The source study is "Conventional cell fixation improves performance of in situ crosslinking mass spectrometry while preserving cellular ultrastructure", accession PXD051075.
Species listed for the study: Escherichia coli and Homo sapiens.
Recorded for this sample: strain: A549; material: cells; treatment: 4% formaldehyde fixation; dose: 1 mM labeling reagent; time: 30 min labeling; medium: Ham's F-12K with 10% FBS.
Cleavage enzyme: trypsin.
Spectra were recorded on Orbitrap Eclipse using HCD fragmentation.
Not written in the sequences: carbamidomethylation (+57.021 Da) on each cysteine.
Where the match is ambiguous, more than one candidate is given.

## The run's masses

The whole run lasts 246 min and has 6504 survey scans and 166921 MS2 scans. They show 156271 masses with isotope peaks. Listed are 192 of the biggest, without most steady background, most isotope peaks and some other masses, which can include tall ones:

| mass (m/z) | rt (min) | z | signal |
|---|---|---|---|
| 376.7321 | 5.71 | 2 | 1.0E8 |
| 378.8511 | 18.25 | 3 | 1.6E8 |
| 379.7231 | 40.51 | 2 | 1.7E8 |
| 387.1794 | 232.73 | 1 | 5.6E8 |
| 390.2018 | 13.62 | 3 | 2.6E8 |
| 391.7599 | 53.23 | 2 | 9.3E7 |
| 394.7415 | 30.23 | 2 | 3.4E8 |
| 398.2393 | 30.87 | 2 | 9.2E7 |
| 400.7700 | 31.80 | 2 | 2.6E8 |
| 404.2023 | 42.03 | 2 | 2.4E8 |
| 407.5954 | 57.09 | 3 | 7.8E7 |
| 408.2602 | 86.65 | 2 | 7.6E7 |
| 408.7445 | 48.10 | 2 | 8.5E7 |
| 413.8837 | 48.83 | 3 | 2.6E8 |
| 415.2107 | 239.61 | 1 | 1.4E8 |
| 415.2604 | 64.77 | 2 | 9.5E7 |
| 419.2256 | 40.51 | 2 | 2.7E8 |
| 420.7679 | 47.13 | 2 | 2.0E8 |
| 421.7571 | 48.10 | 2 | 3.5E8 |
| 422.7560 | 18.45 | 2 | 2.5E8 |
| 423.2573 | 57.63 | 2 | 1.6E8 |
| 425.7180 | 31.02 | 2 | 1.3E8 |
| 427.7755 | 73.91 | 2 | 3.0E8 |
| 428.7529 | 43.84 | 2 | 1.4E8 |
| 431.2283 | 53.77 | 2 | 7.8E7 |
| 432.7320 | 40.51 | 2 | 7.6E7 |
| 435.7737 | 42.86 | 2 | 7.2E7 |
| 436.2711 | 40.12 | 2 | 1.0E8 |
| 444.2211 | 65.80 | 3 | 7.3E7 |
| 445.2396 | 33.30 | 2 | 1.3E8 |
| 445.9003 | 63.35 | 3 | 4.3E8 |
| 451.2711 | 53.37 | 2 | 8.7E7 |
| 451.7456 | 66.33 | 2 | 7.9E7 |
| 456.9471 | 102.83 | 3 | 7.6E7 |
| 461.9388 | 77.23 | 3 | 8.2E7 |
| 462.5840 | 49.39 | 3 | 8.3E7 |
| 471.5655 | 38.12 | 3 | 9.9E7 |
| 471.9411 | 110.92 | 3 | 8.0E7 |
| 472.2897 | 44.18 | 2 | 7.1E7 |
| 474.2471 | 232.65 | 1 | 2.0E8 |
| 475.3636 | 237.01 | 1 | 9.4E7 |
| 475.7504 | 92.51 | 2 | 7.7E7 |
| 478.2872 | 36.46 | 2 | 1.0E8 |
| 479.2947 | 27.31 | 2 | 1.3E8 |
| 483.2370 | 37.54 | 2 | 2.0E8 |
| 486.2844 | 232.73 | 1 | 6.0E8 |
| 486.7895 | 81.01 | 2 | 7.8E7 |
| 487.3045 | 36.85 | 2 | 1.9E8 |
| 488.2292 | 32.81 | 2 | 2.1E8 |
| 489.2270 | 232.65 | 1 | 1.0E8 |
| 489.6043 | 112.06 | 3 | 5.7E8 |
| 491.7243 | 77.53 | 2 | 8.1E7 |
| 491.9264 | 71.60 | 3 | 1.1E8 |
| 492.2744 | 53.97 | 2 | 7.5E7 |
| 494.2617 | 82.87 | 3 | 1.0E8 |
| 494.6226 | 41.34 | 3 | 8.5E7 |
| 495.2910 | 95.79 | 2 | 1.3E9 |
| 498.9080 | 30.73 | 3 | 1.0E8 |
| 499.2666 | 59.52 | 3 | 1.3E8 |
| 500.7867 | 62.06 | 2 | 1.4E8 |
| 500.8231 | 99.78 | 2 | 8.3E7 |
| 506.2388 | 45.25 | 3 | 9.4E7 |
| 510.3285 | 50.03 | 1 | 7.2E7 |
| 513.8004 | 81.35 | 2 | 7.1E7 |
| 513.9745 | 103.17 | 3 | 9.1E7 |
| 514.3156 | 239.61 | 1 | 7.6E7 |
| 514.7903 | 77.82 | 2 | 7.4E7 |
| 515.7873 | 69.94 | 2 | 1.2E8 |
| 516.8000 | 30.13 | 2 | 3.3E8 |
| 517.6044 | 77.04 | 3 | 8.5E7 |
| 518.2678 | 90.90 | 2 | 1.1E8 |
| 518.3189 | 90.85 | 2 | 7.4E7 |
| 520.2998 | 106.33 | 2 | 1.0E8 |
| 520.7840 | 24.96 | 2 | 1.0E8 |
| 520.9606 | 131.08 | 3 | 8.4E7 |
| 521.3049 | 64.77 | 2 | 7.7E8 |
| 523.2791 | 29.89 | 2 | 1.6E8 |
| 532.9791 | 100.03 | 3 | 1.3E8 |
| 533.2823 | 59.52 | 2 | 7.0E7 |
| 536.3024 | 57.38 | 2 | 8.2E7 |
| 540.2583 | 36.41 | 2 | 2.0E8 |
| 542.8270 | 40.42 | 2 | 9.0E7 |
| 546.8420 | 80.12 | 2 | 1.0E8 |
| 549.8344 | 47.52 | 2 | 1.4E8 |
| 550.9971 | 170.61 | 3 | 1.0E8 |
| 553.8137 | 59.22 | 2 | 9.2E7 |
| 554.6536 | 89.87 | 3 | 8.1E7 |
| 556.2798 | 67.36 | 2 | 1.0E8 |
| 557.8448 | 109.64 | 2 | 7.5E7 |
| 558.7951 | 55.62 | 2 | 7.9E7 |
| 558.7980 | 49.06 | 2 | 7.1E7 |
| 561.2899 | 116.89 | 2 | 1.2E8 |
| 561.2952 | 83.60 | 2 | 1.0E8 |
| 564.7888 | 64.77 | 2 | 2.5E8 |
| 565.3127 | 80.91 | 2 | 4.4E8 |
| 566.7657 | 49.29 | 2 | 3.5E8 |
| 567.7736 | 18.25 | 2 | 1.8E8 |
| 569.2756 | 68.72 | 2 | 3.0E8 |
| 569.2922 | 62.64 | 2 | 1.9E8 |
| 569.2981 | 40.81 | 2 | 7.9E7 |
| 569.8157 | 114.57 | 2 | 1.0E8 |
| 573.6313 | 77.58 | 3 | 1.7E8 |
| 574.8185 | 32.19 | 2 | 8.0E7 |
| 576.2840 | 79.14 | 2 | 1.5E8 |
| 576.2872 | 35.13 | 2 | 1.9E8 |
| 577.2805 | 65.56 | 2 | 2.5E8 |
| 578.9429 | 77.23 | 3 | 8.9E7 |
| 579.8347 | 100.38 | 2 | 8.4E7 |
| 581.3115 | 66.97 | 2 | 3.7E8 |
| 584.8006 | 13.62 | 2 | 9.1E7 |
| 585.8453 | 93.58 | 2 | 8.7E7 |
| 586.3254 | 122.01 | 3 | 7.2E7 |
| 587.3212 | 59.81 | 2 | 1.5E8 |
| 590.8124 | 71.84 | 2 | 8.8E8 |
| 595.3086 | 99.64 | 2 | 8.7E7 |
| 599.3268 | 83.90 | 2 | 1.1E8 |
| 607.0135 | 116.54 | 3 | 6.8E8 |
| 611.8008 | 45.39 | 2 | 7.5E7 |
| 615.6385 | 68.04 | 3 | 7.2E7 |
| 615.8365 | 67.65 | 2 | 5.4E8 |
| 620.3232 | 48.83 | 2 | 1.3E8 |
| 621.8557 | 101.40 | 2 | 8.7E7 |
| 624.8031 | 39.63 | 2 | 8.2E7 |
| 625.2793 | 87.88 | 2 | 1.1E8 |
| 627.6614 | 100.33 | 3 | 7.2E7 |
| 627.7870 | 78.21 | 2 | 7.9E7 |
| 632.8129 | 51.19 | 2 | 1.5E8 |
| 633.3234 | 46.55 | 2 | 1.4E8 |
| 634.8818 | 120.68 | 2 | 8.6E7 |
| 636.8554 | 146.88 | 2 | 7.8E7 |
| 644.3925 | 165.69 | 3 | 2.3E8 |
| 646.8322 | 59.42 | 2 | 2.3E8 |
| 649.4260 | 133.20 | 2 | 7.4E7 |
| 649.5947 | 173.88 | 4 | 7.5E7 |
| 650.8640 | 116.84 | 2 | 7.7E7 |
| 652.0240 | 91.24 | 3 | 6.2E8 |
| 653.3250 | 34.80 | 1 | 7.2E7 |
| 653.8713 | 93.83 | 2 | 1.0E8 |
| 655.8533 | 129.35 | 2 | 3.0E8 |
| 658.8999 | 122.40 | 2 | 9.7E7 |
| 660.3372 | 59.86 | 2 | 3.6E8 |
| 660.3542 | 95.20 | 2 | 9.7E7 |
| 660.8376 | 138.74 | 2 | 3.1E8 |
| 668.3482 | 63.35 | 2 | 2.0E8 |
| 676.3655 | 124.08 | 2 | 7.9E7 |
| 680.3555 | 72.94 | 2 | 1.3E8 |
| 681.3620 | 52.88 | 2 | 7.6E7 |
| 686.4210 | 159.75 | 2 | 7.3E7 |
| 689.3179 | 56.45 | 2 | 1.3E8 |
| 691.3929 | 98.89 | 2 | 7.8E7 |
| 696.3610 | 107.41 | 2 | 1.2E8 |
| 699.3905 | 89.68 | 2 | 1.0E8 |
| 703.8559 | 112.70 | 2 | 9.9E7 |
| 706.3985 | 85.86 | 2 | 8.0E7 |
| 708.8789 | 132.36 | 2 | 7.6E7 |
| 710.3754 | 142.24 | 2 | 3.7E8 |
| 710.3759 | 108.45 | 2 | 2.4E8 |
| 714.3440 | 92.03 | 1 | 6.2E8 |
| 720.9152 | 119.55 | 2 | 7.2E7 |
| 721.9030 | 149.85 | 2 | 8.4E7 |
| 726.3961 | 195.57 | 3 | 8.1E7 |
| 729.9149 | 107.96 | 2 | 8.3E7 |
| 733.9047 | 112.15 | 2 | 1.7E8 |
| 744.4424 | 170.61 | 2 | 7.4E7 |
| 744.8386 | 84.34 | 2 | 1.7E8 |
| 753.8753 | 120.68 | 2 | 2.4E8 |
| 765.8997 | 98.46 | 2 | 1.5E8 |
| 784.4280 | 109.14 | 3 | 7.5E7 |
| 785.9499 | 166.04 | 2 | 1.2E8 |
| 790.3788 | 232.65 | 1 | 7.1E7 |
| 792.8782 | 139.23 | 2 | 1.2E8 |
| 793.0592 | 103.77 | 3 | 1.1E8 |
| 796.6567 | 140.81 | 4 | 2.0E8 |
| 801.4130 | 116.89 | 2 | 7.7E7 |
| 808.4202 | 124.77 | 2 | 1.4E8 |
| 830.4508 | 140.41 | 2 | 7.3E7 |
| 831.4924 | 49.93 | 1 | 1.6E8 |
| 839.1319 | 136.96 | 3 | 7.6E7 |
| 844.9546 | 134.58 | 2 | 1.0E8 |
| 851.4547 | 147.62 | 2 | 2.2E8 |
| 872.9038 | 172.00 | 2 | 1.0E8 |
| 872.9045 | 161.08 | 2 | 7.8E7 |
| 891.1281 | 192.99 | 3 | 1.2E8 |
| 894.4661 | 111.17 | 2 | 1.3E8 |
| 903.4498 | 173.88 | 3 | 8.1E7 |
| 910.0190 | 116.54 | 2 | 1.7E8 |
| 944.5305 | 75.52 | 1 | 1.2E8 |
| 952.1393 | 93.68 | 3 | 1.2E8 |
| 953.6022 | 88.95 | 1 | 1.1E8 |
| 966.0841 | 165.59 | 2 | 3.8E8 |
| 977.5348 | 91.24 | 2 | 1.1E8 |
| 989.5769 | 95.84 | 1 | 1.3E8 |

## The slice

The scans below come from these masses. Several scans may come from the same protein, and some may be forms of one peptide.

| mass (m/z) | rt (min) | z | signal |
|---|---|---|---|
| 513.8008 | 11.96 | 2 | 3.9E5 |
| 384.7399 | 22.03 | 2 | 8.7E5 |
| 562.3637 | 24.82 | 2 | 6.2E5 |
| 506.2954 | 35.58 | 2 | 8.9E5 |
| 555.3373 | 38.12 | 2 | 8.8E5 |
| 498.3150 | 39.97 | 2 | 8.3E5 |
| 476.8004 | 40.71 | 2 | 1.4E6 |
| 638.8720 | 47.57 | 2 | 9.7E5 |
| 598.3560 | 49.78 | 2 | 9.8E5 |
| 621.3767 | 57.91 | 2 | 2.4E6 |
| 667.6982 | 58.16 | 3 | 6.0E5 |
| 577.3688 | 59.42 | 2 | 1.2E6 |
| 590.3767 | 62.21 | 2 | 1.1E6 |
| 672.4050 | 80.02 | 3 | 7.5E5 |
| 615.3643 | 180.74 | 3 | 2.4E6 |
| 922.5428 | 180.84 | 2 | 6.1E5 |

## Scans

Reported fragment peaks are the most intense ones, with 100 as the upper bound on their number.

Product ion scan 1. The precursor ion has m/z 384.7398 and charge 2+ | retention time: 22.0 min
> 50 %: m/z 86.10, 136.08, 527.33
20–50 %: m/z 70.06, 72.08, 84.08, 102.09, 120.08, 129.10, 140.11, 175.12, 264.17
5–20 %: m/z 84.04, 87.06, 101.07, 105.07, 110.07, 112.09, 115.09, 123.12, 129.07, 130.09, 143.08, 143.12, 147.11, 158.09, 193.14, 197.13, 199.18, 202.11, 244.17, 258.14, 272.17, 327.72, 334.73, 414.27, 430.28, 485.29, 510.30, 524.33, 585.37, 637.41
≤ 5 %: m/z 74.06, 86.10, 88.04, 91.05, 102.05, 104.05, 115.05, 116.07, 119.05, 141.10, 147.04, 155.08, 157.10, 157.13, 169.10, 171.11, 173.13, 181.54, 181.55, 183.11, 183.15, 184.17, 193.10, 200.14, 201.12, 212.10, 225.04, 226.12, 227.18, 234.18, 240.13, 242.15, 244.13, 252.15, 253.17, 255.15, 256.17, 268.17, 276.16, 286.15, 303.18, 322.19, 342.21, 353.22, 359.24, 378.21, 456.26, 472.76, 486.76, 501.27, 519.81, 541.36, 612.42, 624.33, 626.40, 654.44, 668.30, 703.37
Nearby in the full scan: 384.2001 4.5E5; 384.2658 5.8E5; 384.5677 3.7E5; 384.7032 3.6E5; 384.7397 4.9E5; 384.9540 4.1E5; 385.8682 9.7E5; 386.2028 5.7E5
Ions assigned: 527.33 -> y4, 72.08 -> immonium V, 70.06 -> immonium P, 175.12 -> y1, 264.17 -> y4++, 115.09 -> a2, 143.08 -> b2, 430.28 -> y3, 510.30 -> y4-NH3, 112.09 -> immonium R-NH3, 158.09 -> y1-NH3, 626.40 -> y5, 359.24 -> y2, 353.22 -> internal PAK(prop), 342.21 -> y2-NH3, 268.17 -> internal AVP, 242.15 -> b3
Match: AAVPAK(prop)R
Certainty: probable
From: Nucleolar and coiled-body phosphoprotein 1 (NOLC1, Q14978)

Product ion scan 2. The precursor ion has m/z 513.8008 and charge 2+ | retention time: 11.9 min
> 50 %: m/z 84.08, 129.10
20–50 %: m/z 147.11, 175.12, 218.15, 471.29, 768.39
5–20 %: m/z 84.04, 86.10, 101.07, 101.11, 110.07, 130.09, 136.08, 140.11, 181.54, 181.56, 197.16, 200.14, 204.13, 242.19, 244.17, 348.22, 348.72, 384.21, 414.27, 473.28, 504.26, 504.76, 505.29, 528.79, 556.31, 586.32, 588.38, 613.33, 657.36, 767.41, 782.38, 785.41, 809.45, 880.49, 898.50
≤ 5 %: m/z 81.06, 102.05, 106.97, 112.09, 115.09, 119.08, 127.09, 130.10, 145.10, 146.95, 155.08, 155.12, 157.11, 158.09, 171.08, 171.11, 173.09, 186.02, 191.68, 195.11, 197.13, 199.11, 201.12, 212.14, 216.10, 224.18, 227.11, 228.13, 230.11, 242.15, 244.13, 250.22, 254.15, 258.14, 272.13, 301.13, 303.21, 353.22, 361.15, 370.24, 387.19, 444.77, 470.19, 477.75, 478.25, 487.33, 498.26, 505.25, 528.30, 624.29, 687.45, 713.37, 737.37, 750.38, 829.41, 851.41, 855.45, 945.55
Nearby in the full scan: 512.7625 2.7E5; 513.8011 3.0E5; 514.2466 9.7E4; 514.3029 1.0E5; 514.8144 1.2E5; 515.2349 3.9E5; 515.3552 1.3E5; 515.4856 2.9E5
Ions assigned: 129.10 -> y1-H2O, 84.08 -> immonium K-NH3, 471.29 -> y5, 147.11 -> y1, 218.15 -> y2, 768.39 -> y8-NH3, 657.36 -> y7, 130.09 -> y1-NH3, 785.41 -> y8, 898.50 -> y9, 84.04 -> immonium Q-NH3, 86.10 -> immonium L/I, 586.32 -> y6, 613.33 -> b6, 809.45 -> b8, 556.31 -> b5, 880.49 -> b9, 101.07 -> immonium Q, 505.29 -> precursor-NH3++, 414.27 -> y4, 242.19 -> b2, 200.14 -> y2-H2O, 101.11 -> a1, 370.24 -> b3, 224.18 -> b2-H2O, 353.22 -> b3-NH3, 254.15 -> internal GPV, 201.12 -> y2-NH3
Match: KLQAN(deam)GPVAK
Certainty: secure
From: Nucleolar and coiled-body phosphoprotein 1 (NOLC1, Q14978)

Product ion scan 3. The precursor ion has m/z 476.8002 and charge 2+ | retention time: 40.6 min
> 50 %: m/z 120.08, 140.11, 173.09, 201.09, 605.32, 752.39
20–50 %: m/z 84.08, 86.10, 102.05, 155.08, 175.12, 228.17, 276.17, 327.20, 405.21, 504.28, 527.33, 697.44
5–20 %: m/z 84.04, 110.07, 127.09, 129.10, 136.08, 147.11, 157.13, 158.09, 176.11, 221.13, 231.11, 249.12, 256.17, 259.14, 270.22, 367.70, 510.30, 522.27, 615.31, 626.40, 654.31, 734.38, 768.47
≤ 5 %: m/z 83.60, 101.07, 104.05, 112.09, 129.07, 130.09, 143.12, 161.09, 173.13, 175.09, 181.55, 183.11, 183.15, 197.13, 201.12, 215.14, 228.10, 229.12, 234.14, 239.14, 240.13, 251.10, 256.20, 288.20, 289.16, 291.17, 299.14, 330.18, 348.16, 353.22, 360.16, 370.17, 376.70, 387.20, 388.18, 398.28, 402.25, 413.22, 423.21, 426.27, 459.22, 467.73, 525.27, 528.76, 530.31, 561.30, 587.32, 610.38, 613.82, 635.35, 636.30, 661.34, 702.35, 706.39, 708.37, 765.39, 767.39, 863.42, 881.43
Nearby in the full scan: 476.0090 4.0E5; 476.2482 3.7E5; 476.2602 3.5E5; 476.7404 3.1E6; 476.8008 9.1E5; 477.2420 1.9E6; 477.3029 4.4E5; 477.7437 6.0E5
Against scan 1, the neutral mass is about 184.12 Da heavier. The peaks in common include scan 1's y1, y4 and y5. Shifted by that mass: that scan's b2 to 327.20 (b3 here), b3 to 426.27 (b4 here).
Ions assigned: 527.33 -> y4, 697.44 -> y6, 327.20 -> b3, 228.17 -> a2, 175.12 -> y1, 768.47 -> y7, 256.17 -> b2, 157.13 -> a1, 626.40 -> y5, 510.30 -> y4-NH3, 158.09 -> y1-NH3, 398.28 -> a4, 353.22 -> internal PAK(prop), 426.27 -> b4, 112.09 -> immonium R-NH3, 239.14 -> b2-NH3
Match: K(prop)AAVPAK(prop)R
Certainty: probable
From: Nucleolar and coiled-body phosphoprotein 1 (NOLC1, Q14978)

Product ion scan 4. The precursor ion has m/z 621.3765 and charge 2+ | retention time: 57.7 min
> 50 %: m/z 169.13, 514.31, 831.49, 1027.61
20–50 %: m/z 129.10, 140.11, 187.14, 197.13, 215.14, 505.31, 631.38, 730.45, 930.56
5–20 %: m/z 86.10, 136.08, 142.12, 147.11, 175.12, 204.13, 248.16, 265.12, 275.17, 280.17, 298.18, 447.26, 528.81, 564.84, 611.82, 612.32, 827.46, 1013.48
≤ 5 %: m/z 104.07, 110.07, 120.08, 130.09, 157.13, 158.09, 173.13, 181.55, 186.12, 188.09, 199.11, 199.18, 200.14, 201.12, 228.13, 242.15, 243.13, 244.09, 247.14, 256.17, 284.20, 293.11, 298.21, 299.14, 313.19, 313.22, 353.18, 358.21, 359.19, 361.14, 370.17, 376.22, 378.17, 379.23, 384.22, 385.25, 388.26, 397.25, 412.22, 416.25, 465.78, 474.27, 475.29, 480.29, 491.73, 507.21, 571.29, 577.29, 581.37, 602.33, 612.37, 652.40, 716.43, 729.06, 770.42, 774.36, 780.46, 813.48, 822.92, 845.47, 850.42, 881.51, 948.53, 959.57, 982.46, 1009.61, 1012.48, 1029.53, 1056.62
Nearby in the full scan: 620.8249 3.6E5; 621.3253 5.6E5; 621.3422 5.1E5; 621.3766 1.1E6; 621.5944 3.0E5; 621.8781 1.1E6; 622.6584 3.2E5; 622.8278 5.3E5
Ions assigned: 831.49 -> y7, 514.31 -> y9++, 1027.61 -> y9, 197.13 -> b2-H2O, 187.14 -> a2, 631.38 -> y5, 129.10 -> y1-H2O, 215.14 -> b2, 730.45 -> y6, 505.31 -> y9-H2O++, 930.56 -> y8, 447.26 -> y4, 298.18 -> internal TPV, 86.10 -> immonium L/I, 147.11 -> y1, 564.84 -> y10++, 248.16 -> y2, 280.17 -> internal TPV-H2O, 581.37 -> internal PVTVK(prop), 385.25 -> internal TVK(prop), 201.12 -> internal VT, 376.22 -> y3, 284.20 -> a3, 397.25 -> internal PVTV, 813.48 -> y7-H2O, 173.13 -> internal VT-CO, 652.40 -> internal PVTVK(prop)A, 199.11 -> internal TP, 130.09 -> y1-NH3, 416.25 -> y7++, 384.22 -> internal K(prop)AQ, 1009.61 -> y9-H2O, 465.78 -> y8++, 358.21 -> y3-H2O, 359.19 -> y3-NH3, 612.37 -> precursor-H2O++, 256.17 -> internal K(prop)A
Match: ITPVTVK(prop)AQTK
Certainty: probable
From: Nucleolar and coiled-body phosphoprotein 1 (NOLC1, Q14978)

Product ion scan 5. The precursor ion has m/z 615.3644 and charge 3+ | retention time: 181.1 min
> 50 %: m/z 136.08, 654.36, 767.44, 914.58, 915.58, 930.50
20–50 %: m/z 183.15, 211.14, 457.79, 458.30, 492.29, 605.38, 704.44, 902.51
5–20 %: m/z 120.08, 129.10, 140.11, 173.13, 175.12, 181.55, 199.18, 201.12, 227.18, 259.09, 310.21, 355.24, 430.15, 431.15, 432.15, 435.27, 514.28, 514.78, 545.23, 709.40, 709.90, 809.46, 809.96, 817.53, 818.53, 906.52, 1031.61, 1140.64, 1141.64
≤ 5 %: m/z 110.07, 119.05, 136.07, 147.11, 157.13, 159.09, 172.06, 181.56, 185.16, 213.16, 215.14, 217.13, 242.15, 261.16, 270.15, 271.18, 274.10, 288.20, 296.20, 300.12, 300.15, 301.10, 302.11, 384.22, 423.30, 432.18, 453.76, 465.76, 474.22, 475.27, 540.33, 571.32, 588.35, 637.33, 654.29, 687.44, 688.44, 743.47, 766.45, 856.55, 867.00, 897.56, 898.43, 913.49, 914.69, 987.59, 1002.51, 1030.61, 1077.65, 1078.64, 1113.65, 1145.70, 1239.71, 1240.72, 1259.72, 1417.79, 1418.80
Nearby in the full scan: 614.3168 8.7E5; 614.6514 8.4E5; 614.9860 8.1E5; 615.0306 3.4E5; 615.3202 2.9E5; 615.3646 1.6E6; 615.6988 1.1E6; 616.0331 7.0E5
Ions assigned: 915.58 -> y8 M+1, 654.36 -> b6, 914.58 -> y8, 136.08 -> immonium Y, 767.44 -> b7, 930.50 -> b8, 492.29 -> y4, 704.44 -> y6, 605.38 -> y5, 211.14 -> internal PL, 183.15 -> internal PL-CO, 458.30 -> y8++ M+1, 457.79 -> y8++, 902.51 -> a8, 818.53 -> y7 M+1, 817.53 -> y7, 310.21 -> internal PLV, 175.12 -> y1, 120.08 -> b2-NH3++, 355.24 -> b3, 435.27 -> y3, 1140.64 -> b10, 514.78 -> b9++ M+1, 514.28 -> b9++, 465.76 -> b8++, 185.16 -> internal LV-CO, 213.16 -> internal LV, 1240.72 -> b11 M+1, 271.18 -> y2-NH3, 588.35 -> y5-NH3, 475.27 -> y4-NH3, 913.49 -> b8-NH3, 423.30 -> internal PLVL, 897.56 -> y8-NH3, 300.12 -> internal PSD, 384.22 -> b7++, 296.20 -> internal VVP, 261.16 -> internal FL, 1077.65 -> y9, 637.33 -> b6-NH3, 1239.71 -> b11, 288.20 -> y2
Match: RVVPSDLYPLVLGFLR
Certainty: secure
From: Nucleolar and coiled-body phosphoprotein 1 (NOLC1, Q14978)

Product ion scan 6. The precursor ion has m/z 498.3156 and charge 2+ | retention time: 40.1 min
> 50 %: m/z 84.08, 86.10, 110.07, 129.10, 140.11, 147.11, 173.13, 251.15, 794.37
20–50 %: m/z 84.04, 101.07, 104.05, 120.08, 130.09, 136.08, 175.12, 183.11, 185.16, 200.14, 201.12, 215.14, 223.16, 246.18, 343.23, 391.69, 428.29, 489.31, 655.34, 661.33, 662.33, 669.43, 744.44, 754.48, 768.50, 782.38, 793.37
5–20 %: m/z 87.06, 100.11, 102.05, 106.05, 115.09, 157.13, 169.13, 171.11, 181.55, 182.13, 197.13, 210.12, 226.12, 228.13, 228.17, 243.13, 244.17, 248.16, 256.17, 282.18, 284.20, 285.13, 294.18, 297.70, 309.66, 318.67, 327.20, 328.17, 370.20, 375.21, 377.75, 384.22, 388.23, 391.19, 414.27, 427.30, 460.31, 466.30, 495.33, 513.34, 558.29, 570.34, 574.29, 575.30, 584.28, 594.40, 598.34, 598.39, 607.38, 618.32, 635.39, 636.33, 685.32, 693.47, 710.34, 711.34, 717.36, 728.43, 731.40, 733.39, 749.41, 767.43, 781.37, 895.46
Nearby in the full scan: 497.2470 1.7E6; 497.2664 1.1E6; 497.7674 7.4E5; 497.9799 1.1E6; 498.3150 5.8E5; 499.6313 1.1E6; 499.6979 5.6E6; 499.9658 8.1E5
Ions assigned: 84.08 -> immonium K-NH3, 129.10 -> y1-H2O, 147.11 -> y1, 130.09 -> y1-NH3, 768.50 -> y7, 489.31 -> precursor-H2O++, 669.43 -> y6, 343.23 -> y3, 84.04 -> immonium Q-NH3, 200.14 -> a2, 246.18 -> y2, 101.07 -> a1, 414.27 -> y4, 598.39 -> y5, 210.12 -> b2-H2O, 228.13 -> b2, 635.39 -> b6-H2O, 327.20 -> b3, 228.17 -> y2-H2O
Match: QVVAK(prop)APVK
Certainty: probable
From: Nucleolar and coiled-body phosphoprotein 1 (NOLC1, Q14978)

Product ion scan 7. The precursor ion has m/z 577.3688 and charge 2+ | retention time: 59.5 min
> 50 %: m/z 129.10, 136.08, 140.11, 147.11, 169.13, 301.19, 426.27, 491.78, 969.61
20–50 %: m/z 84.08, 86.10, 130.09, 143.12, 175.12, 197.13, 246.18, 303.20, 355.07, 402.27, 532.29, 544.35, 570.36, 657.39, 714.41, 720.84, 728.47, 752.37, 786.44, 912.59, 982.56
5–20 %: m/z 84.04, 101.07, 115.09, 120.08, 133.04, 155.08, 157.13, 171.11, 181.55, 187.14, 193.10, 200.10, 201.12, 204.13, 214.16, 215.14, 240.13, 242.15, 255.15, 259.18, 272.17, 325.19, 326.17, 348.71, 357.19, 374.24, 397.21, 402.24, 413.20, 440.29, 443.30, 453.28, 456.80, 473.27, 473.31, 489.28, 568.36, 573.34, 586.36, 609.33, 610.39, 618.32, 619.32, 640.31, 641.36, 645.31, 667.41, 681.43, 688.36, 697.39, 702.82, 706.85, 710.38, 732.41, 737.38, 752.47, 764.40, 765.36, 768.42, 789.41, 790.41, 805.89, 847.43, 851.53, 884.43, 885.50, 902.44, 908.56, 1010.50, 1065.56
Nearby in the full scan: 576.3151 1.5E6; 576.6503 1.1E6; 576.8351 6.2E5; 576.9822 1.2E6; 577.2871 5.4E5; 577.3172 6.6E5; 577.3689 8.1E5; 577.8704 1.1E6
Ions assigned: 129.10 -> y1-H2O, 147.11 -> y1, 426.27 -> b4, 84.08 -> immonium K-NH3, 728.47 -> y6, 544.35 -> y5, 130.09 -> y1-NH3, 610.39 -> b5, 568.36 -> precursor-H2O++, 101.07 -> immonium Q, 201.12 -> b2, 84.04 -> immonium Q-NH3
Match: TVPKK(prop)QVVAK
Certainty: outside chance
From: Nucleolar and coiled-body phosphoprotein 1 (NOLC1, Q14978), if the peptide is right

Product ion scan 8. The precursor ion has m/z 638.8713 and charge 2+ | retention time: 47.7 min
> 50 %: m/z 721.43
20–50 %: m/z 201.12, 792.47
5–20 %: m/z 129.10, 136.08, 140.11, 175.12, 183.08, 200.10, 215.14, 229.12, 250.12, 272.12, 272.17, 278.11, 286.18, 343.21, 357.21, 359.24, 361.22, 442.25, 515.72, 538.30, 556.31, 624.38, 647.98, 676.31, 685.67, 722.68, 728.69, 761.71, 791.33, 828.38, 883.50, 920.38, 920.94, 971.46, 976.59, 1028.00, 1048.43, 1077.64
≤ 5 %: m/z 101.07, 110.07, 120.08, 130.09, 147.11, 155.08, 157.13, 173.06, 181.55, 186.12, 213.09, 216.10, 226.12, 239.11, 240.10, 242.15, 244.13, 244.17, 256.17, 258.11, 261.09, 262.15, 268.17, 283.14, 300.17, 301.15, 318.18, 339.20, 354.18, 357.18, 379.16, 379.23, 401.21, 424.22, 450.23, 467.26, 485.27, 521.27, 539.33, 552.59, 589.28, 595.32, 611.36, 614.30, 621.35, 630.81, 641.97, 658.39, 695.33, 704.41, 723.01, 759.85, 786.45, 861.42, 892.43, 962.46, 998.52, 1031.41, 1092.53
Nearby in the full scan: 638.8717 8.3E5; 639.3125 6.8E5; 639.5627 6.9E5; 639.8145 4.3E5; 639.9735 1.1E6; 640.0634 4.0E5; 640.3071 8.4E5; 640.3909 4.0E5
Ions assigned: 721.43 -> y6, 792.47 -> y7, 1077.64 -> y9, 361.22 -> y6++, 357.21 -> internal TK(prop)A, 976.59 -> y8, 200.10 -> b2, 175.12 -> y1, 343.21 -> y3, 624.38 -> y5, 556.31 -> b5, 183.08 -> b2-NH3, 538.30 -> b5-H2O, 101.07 -> immonium Q, 467.26 -> b4-H2O, 379.23 -> internal PPK(prop), 283.14 -> b3-H2O, 485.27 -> b4, 301.15 -> b3, 339.20 -> internal TK(prop)A-H2O, 704.41 -> y6-NH3, 539.33 -> y9++, 318.18 -> b6-H2O++
Match: AQTK(prop)APPK(prop)PAR
Certainty: probable
From: Nucleolar and coiled-body phosphoprotein 1 (NOLC1, Q14978)

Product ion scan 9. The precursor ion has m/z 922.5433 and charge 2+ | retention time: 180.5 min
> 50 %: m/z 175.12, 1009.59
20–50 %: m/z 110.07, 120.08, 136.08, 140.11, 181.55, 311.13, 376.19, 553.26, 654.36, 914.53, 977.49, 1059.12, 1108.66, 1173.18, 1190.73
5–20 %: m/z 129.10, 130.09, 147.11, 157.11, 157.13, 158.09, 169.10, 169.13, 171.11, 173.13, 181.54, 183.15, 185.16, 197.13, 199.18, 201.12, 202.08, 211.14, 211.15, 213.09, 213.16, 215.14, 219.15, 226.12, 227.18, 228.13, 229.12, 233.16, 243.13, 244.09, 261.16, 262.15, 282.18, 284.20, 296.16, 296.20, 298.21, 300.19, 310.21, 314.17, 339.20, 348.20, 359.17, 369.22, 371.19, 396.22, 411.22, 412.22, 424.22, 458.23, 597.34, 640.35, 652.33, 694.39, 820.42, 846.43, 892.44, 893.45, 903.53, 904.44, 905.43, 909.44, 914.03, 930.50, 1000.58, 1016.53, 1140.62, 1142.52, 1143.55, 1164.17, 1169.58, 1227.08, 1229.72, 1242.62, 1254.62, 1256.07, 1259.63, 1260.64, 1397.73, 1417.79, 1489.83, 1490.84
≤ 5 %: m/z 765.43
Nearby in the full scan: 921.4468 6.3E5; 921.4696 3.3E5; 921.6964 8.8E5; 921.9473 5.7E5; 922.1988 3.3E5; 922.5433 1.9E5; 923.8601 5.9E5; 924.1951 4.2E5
Same neutral mass as scan 5, at another charge. The peaks in common include that scan's b6, b8 and y1.
Ions assigned: 175.12 -> y1, 654.36 -> b6, 914.53 -> precursor-NH3++ M+1, 136.08 -> immonium Y, 1190.73 -> y10, 120.08 -> immonium F, 914.03 -> precursor-NH3++, 1490.84 -> y13 M+1, 930.50 -> b8, 158.09 -> y1-NH3, 1489.83 -> y13, 157.11 -> y1-H2O
Match: RVVPSDLYPLVLGFLR
Certainty: probable
From: Nucleolar and coiled-body phosphoprotein 1 (NOLC1, Q14978)

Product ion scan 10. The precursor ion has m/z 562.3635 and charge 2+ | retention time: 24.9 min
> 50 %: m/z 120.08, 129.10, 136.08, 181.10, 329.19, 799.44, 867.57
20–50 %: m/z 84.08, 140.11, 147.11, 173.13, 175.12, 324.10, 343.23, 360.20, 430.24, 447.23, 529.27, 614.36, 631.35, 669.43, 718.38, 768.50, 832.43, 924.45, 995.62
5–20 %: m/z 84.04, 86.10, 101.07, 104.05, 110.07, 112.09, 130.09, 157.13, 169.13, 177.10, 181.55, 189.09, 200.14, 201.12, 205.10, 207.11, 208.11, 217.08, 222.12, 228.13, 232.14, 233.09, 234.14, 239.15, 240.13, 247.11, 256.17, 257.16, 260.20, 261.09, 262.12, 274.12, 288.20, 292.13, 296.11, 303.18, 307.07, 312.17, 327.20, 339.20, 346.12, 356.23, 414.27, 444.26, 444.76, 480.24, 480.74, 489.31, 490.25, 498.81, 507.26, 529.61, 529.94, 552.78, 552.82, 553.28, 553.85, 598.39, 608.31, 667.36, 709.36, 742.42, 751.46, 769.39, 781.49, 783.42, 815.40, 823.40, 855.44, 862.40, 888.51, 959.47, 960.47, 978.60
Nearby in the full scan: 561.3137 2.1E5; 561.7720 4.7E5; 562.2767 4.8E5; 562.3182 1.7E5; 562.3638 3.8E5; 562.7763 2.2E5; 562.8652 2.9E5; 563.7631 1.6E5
Relative to scan 6, the neutral mass is about 128.10 Da heavier. Recurring here: scan 6's y1, y3, y4, y5, y6 and y7. Shifted by that mass: scan 6's b2 to 356.23 (b3 here).
Ions assigned: 129.10 -> y1-H2O, 867.57 -> y8, 84.08 -> immonium K-NH3, 768.50 -> y7, 343.23 -> y3, 147.11 -> y1, 995.62 -> y9, 669.43 -> y6, 240.13 -> b2-NH3, 414.27 -> y4, 130.09 -> y1-NH3, 239.15 -> b2-H2O, 781.49 -> b7, 101.07 -> immonium Q, 356.23 -> b3, 257.16 -> b2, 978.60 -> y9-NH3, 598.39 -> y5, 489.31 -> b9++, 553.85 -> precursor-NH3++, 84.04 -> immonium Q-NH3, 339.20 -> b3-NH3
Match: KQVVAK(prop)APVK
Certainty: probable
From: Nucleolar and coiled-body phosphoprotein 1 (NOLC1, Q14978)

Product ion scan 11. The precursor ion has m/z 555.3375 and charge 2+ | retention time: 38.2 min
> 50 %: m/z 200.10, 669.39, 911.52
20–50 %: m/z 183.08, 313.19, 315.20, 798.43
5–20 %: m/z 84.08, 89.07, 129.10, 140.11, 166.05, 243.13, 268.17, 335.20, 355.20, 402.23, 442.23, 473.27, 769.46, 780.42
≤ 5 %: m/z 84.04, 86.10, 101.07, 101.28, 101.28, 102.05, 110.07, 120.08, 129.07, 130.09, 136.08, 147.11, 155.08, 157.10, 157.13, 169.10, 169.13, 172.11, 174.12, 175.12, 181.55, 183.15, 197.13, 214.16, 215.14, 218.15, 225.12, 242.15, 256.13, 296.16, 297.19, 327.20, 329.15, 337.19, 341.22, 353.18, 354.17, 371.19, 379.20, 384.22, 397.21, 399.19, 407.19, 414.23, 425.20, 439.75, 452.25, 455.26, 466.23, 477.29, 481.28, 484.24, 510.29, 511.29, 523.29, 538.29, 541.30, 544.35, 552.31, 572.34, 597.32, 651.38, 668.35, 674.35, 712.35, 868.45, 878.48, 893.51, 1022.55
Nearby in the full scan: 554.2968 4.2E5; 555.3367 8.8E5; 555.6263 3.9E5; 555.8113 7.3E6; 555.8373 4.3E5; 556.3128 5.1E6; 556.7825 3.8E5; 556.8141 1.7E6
Ions assigned: 769.46 -> y7, 129.10 -> a2, 84.08 -> immonium K-NH3, 147.11 -> y1, 341.22 -> b3, 477.29 -> y8++, 218.15 -> y2, 130.09 -> y1-NH3, 84.04 -> immonium Q-NH3, 101.07 -> immonium Q, 157.10 -> b2, 544.35 -> y5
Match: GVK(prop)PQAK(prop)AAK
Certainty: uncertain
From: Nucleolar and coiled-body phosphoprotein 1 (NOLC1, Q14978), if the peptide is right

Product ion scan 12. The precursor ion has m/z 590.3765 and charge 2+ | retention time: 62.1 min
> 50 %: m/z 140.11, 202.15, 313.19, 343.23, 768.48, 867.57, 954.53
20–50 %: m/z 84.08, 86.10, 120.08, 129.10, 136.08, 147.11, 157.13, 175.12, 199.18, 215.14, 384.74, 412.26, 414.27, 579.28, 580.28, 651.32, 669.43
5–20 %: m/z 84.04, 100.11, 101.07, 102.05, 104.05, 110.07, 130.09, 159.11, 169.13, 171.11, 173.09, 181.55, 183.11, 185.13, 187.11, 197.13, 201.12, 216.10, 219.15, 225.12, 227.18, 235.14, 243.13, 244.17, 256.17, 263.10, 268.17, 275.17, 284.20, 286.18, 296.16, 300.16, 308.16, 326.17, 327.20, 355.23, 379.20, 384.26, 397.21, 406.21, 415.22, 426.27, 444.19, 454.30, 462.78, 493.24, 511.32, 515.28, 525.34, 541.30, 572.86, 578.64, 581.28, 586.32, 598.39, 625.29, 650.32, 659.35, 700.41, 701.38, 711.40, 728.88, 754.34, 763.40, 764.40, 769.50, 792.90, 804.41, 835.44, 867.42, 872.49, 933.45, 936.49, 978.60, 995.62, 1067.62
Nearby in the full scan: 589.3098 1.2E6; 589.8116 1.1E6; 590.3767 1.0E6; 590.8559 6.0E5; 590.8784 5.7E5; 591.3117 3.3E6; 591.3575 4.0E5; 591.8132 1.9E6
Compared with scan 10, the neutral mass is about 56.03 Da heavier. Shared peaks include scan 10's y1, y3, y4, y5, y6, y8 and y9. Shifted by that mass: scan 10's b2 to 313.19, b3 to 412.26.
Ions assigned: 867.57 -> y8, 313.19 -> b2, 343.23 -> y3, 669.43 -> y6, 412.26 -> b3, 157.13 -> a1, 129.10 -> y1-H2O, 84.08 -> immonium K-NH3, 147.11 -> y1, 414.27 -> y4, 598.39 -> y5, 995.62 -> y9, 296.16 -> b2-NH3, 130.09 -> y1-NH3, 978.60 -> y9-NH3, 101.07 -> immonium Q, 426.27 -> internal VAK(prop)A, 384.26 -> a3, 268.17 -> internal APV, 355.23 -> internal VAK(prop), 327.20 -> internal QVV, 454.30 -> internal VVAK(prop), 511.32 -> b4, 84.04 -> immonium Q-NH3
Match: K(prop)QVVAK(prop)APVK
Certainty: probable
From: Nucleolar and coiled-body phosphoprotein 1 (NOLC1, Q14978)

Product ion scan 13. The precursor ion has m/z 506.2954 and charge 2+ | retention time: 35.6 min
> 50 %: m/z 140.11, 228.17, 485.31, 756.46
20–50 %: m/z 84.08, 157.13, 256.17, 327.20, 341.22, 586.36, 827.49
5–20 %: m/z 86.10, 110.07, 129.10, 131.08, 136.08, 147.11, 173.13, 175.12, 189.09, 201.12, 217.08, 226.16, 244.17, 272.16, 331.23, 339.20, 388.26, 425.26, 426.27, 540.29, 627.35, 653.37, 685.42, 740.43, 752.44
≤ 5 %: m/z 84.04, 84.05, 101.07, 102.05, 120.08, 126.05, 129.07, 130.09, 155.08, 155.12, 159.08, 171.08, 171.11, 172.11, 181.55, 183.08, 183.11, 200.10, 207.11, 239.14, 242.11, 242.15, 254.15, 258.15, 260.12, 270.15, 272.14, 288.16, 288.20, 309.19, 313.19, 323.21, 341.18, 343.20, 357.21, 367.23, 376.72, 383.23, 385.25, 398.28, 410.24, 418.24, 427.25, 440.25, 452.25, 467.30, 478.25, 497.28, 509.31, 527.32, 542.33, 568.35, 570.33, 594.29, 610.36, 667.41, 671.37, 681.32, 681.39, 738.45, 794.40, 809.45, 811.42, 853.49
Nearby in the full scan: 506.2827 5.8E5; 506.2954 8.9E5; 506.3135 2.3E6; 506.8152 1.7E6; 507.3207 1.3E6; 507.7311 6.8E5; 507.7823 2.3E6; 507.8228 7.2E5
Ions assigned: 84.08 -> immonium K-NH3, 341.22 -> y3, 157.13 -> a1, 244.17 -> y2, 129.10 -> y1-H2O, 740.43 -> y7, 86.10 -> immonium L/I, 147.11 -> y1, 627.35 -> y6, 272.16 -> b2, 226.16 -> y2-H2O, 254.15 -> b2-H2O, 130.09 -> y1-NH3, 385.25 -> b3, 367.23 -> b3-H2O, 84.04 -> immonium Q-NH3, 452.25 -> y4-NH3, 323.21 -> y3-H2O, 101.07 -> immonium Q, 809.45 -> y8-H2O, 570.33 -> y5, 671.37 -> b6
Match: K(prop)SLGTQPPK
Certainty: probable
From: Nucleolar and coiled-body phosphoprotein 1 (NOLC1, Q14978)

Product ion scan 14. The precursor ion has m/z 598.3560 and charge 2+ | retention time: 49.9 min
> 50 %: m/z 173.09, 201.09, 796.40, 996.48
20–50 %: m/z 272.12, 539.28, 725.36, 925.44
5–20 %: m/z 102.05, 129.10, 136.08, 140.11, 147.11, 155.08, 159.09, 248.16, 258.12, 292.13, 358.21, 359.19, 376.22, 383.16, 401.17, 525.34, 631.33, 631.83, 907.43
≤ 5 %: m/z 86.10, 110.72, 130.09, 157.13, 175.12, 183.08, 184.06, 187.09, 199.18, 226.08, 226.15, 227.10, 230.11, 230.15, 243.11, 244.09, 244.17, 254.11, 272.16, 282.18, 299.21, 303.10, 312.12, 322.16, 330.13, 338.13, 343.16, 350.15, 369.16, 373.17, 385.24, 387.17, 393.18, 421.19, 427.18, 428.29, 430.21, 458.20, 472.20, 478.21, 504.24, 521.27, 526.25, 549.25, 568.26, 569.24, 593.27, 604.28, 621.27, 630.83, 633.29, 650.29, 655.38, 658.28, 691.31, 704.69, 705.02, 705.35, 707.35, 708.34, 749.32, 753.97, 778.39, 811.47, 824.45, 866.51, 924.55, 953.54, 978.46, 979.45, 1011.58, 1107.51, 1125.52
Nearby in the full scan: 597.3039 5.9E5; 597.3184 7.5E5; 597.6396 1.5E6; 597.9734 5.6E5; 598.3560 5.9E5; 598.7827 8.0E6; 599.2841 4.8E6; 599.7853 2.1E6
Ions assigned: 525.34 -> y4, 129.10 -> y1-H2O, 147.11 -> y1, 924.55 -> y8, 244.17 -> a2, 811.47 -> y7, 130.09 -> y1-NH3, 272.16 -> b2, 86.10 -> immonium L/I, 157.13 -> a1, 1011.58 -> y9, 385.24 -> b3, 428.29 -> y3
Match: K(prop)SLGTQPPK(prop)K
Certainty: uncertain
From: Nucleolar and coiled-body phosphoprotein 1 (NOLC1, Q14978), if the peptide is right

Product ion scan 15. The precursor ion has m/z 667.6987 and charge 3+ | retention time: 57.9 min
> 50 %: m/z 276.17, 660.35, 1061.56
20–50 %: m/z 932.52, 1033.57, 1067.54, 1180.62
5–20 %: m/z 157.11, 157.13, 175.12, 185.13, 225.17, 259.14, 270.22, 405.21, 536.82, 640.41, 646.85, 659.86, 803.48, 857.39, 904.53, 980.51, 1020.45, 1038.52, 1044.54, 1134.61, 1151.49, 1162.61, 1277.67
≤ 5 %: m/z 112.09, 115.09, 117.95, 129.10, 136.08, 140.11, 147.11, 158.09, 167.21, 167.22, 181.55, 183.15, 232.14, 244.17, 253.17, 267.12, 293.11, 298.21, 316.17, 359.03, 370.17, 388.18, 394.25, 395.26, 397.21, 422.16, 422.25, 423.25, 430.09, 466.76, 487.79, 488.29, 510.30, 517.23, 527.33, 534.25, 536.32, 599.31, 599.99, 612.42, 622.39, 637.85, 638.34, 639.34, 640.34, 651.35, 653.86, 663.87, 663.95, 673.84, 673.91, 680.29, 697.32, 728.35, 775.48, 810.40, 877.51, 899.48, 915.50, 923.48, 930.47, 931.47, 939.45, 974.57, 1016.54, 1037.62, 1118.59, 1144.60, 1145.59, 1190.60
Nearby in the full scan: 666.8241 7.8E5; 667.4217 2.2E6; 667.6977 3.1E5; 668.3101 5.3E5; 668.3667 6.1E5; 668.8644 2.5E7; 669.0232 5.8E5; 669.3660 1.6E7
Ions assigned: none made
Match: no reliable match

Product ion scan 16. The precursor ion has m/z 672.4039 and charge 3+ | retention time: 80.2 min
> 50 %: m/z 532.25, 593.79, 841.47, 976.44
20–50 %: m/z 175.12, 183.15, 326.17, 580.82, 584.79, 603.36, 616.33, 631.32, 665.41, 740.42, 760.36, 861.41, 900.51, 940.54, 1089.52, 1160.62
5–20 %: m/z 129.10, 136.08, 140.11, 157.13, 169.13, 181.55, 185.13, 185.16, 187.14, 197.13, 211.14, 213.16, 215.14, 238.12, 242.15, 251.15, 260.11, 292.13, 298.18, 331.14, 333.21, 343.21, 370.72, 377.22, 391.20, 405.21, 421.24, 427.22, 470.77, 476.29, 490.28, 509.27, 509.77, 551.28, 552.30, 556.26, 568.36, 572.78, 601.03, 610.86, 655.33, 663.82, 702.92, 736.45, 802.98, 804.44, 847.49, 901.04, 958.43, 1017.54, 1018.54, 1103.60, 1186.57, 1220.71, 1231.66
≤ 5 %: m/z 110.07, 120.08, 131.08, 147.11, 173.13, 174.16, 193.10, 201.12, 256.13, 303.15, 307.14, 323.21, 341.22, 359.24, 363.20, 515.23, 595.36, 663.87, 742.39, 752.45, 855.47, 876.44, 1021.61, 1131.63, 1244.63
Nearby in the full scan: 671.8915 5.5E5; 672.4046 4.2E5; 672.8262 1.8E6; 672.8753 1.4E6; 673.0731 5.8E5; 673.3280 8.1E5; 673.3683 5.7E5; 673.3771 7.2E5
Ions assigned: 665.41 -> y6, 175.12 -> y1, 802.98 -> y14++, 601.03 -> y16+++, 901.04 -> y16++, 702.92 -> y12++, 187.14 -> a2, 333.21 -> y6++, 197.13 -> b2-H2O, 610.86 -> y11++, 736.45 -> y7, 215.14 -> b2, 1220.71 -> y11, 343.21 -> y3, 568.36 -> y5, 752.45 -> y13++, 1021.61 -> y9
Match: ITPVTVK(prop)AQTK(prop)APPKPAR
Certainty: uncertain
From: Nucleolar and coiled-body phosphoprotein 1 (NOLC1, Q14978), if the peptide is right

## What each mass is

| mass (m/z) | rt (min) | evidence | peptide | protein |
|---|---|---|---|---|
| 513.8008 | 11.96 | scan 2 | KLQAN(deam)GPVAK | NOLC1 |
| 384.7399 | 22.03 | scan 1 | AAVPAK(prop)R | NOLC1 |
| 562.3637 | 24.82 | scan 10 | KQVVAK(prop)APVK | NOLC1 |
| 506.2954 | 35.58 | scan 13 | K(prop)SLGTQPPK | NOLC1 |
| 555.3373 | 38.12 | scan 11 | GVK(prop)PQAK(prop)AAK (only a guess) | NOLC1, if the peptide is right |
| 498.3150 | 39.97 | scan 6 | QVVAK(prop)APVK | NOLC1 |
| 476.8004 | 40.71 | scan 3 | K(prop)AAVPAK(prop)R | NOLC1 |
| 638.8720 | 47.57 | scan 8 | AQTK(prop)APPK(prop)PAR | NOLC1 |
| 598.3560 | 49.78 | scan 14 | K(prop)SLGTQPPK(prop)K (only a guess) | NOLC1, if the peptide is right |
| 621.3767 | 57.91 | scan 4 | ITPVTVK(prop)AQTK | NOLC1 |
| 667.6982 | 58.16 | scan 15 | unlabelled | - |
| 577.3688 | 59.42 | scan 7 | TVPKK(prop)QVVAK (only a guess) | NOLC1, if the peptide is right |
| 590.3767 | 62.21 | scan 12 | K(prop)QVVAK(prop)APVK | NOLC1 |
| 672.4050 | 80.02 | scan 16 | ITPVTVK(prop)AQTK(prop)APPKPAR (only a guess) | NOLC1, if the peptide is right |
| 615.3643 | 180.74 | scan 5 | RVVPSDLYPLVLGFLR | NOLC1 |
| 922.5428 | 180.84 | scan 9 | RVVPSDLYPLVLGFLR | NOLC1 |

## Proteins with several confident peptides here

- Scans 1, 2, 3, 4, 5, 6, 8, 9, 10, 12 and 13: 9 peptides of Nucleolar and coiled-body phosphoprotein 1 (NOLC1, Q14978). These scans cover residues 8-23, 67-76, 104-111, 187-204, 246-255 and 302-310 of its 699 residues. Scans 7, 11, 14 and 16 may belong here too.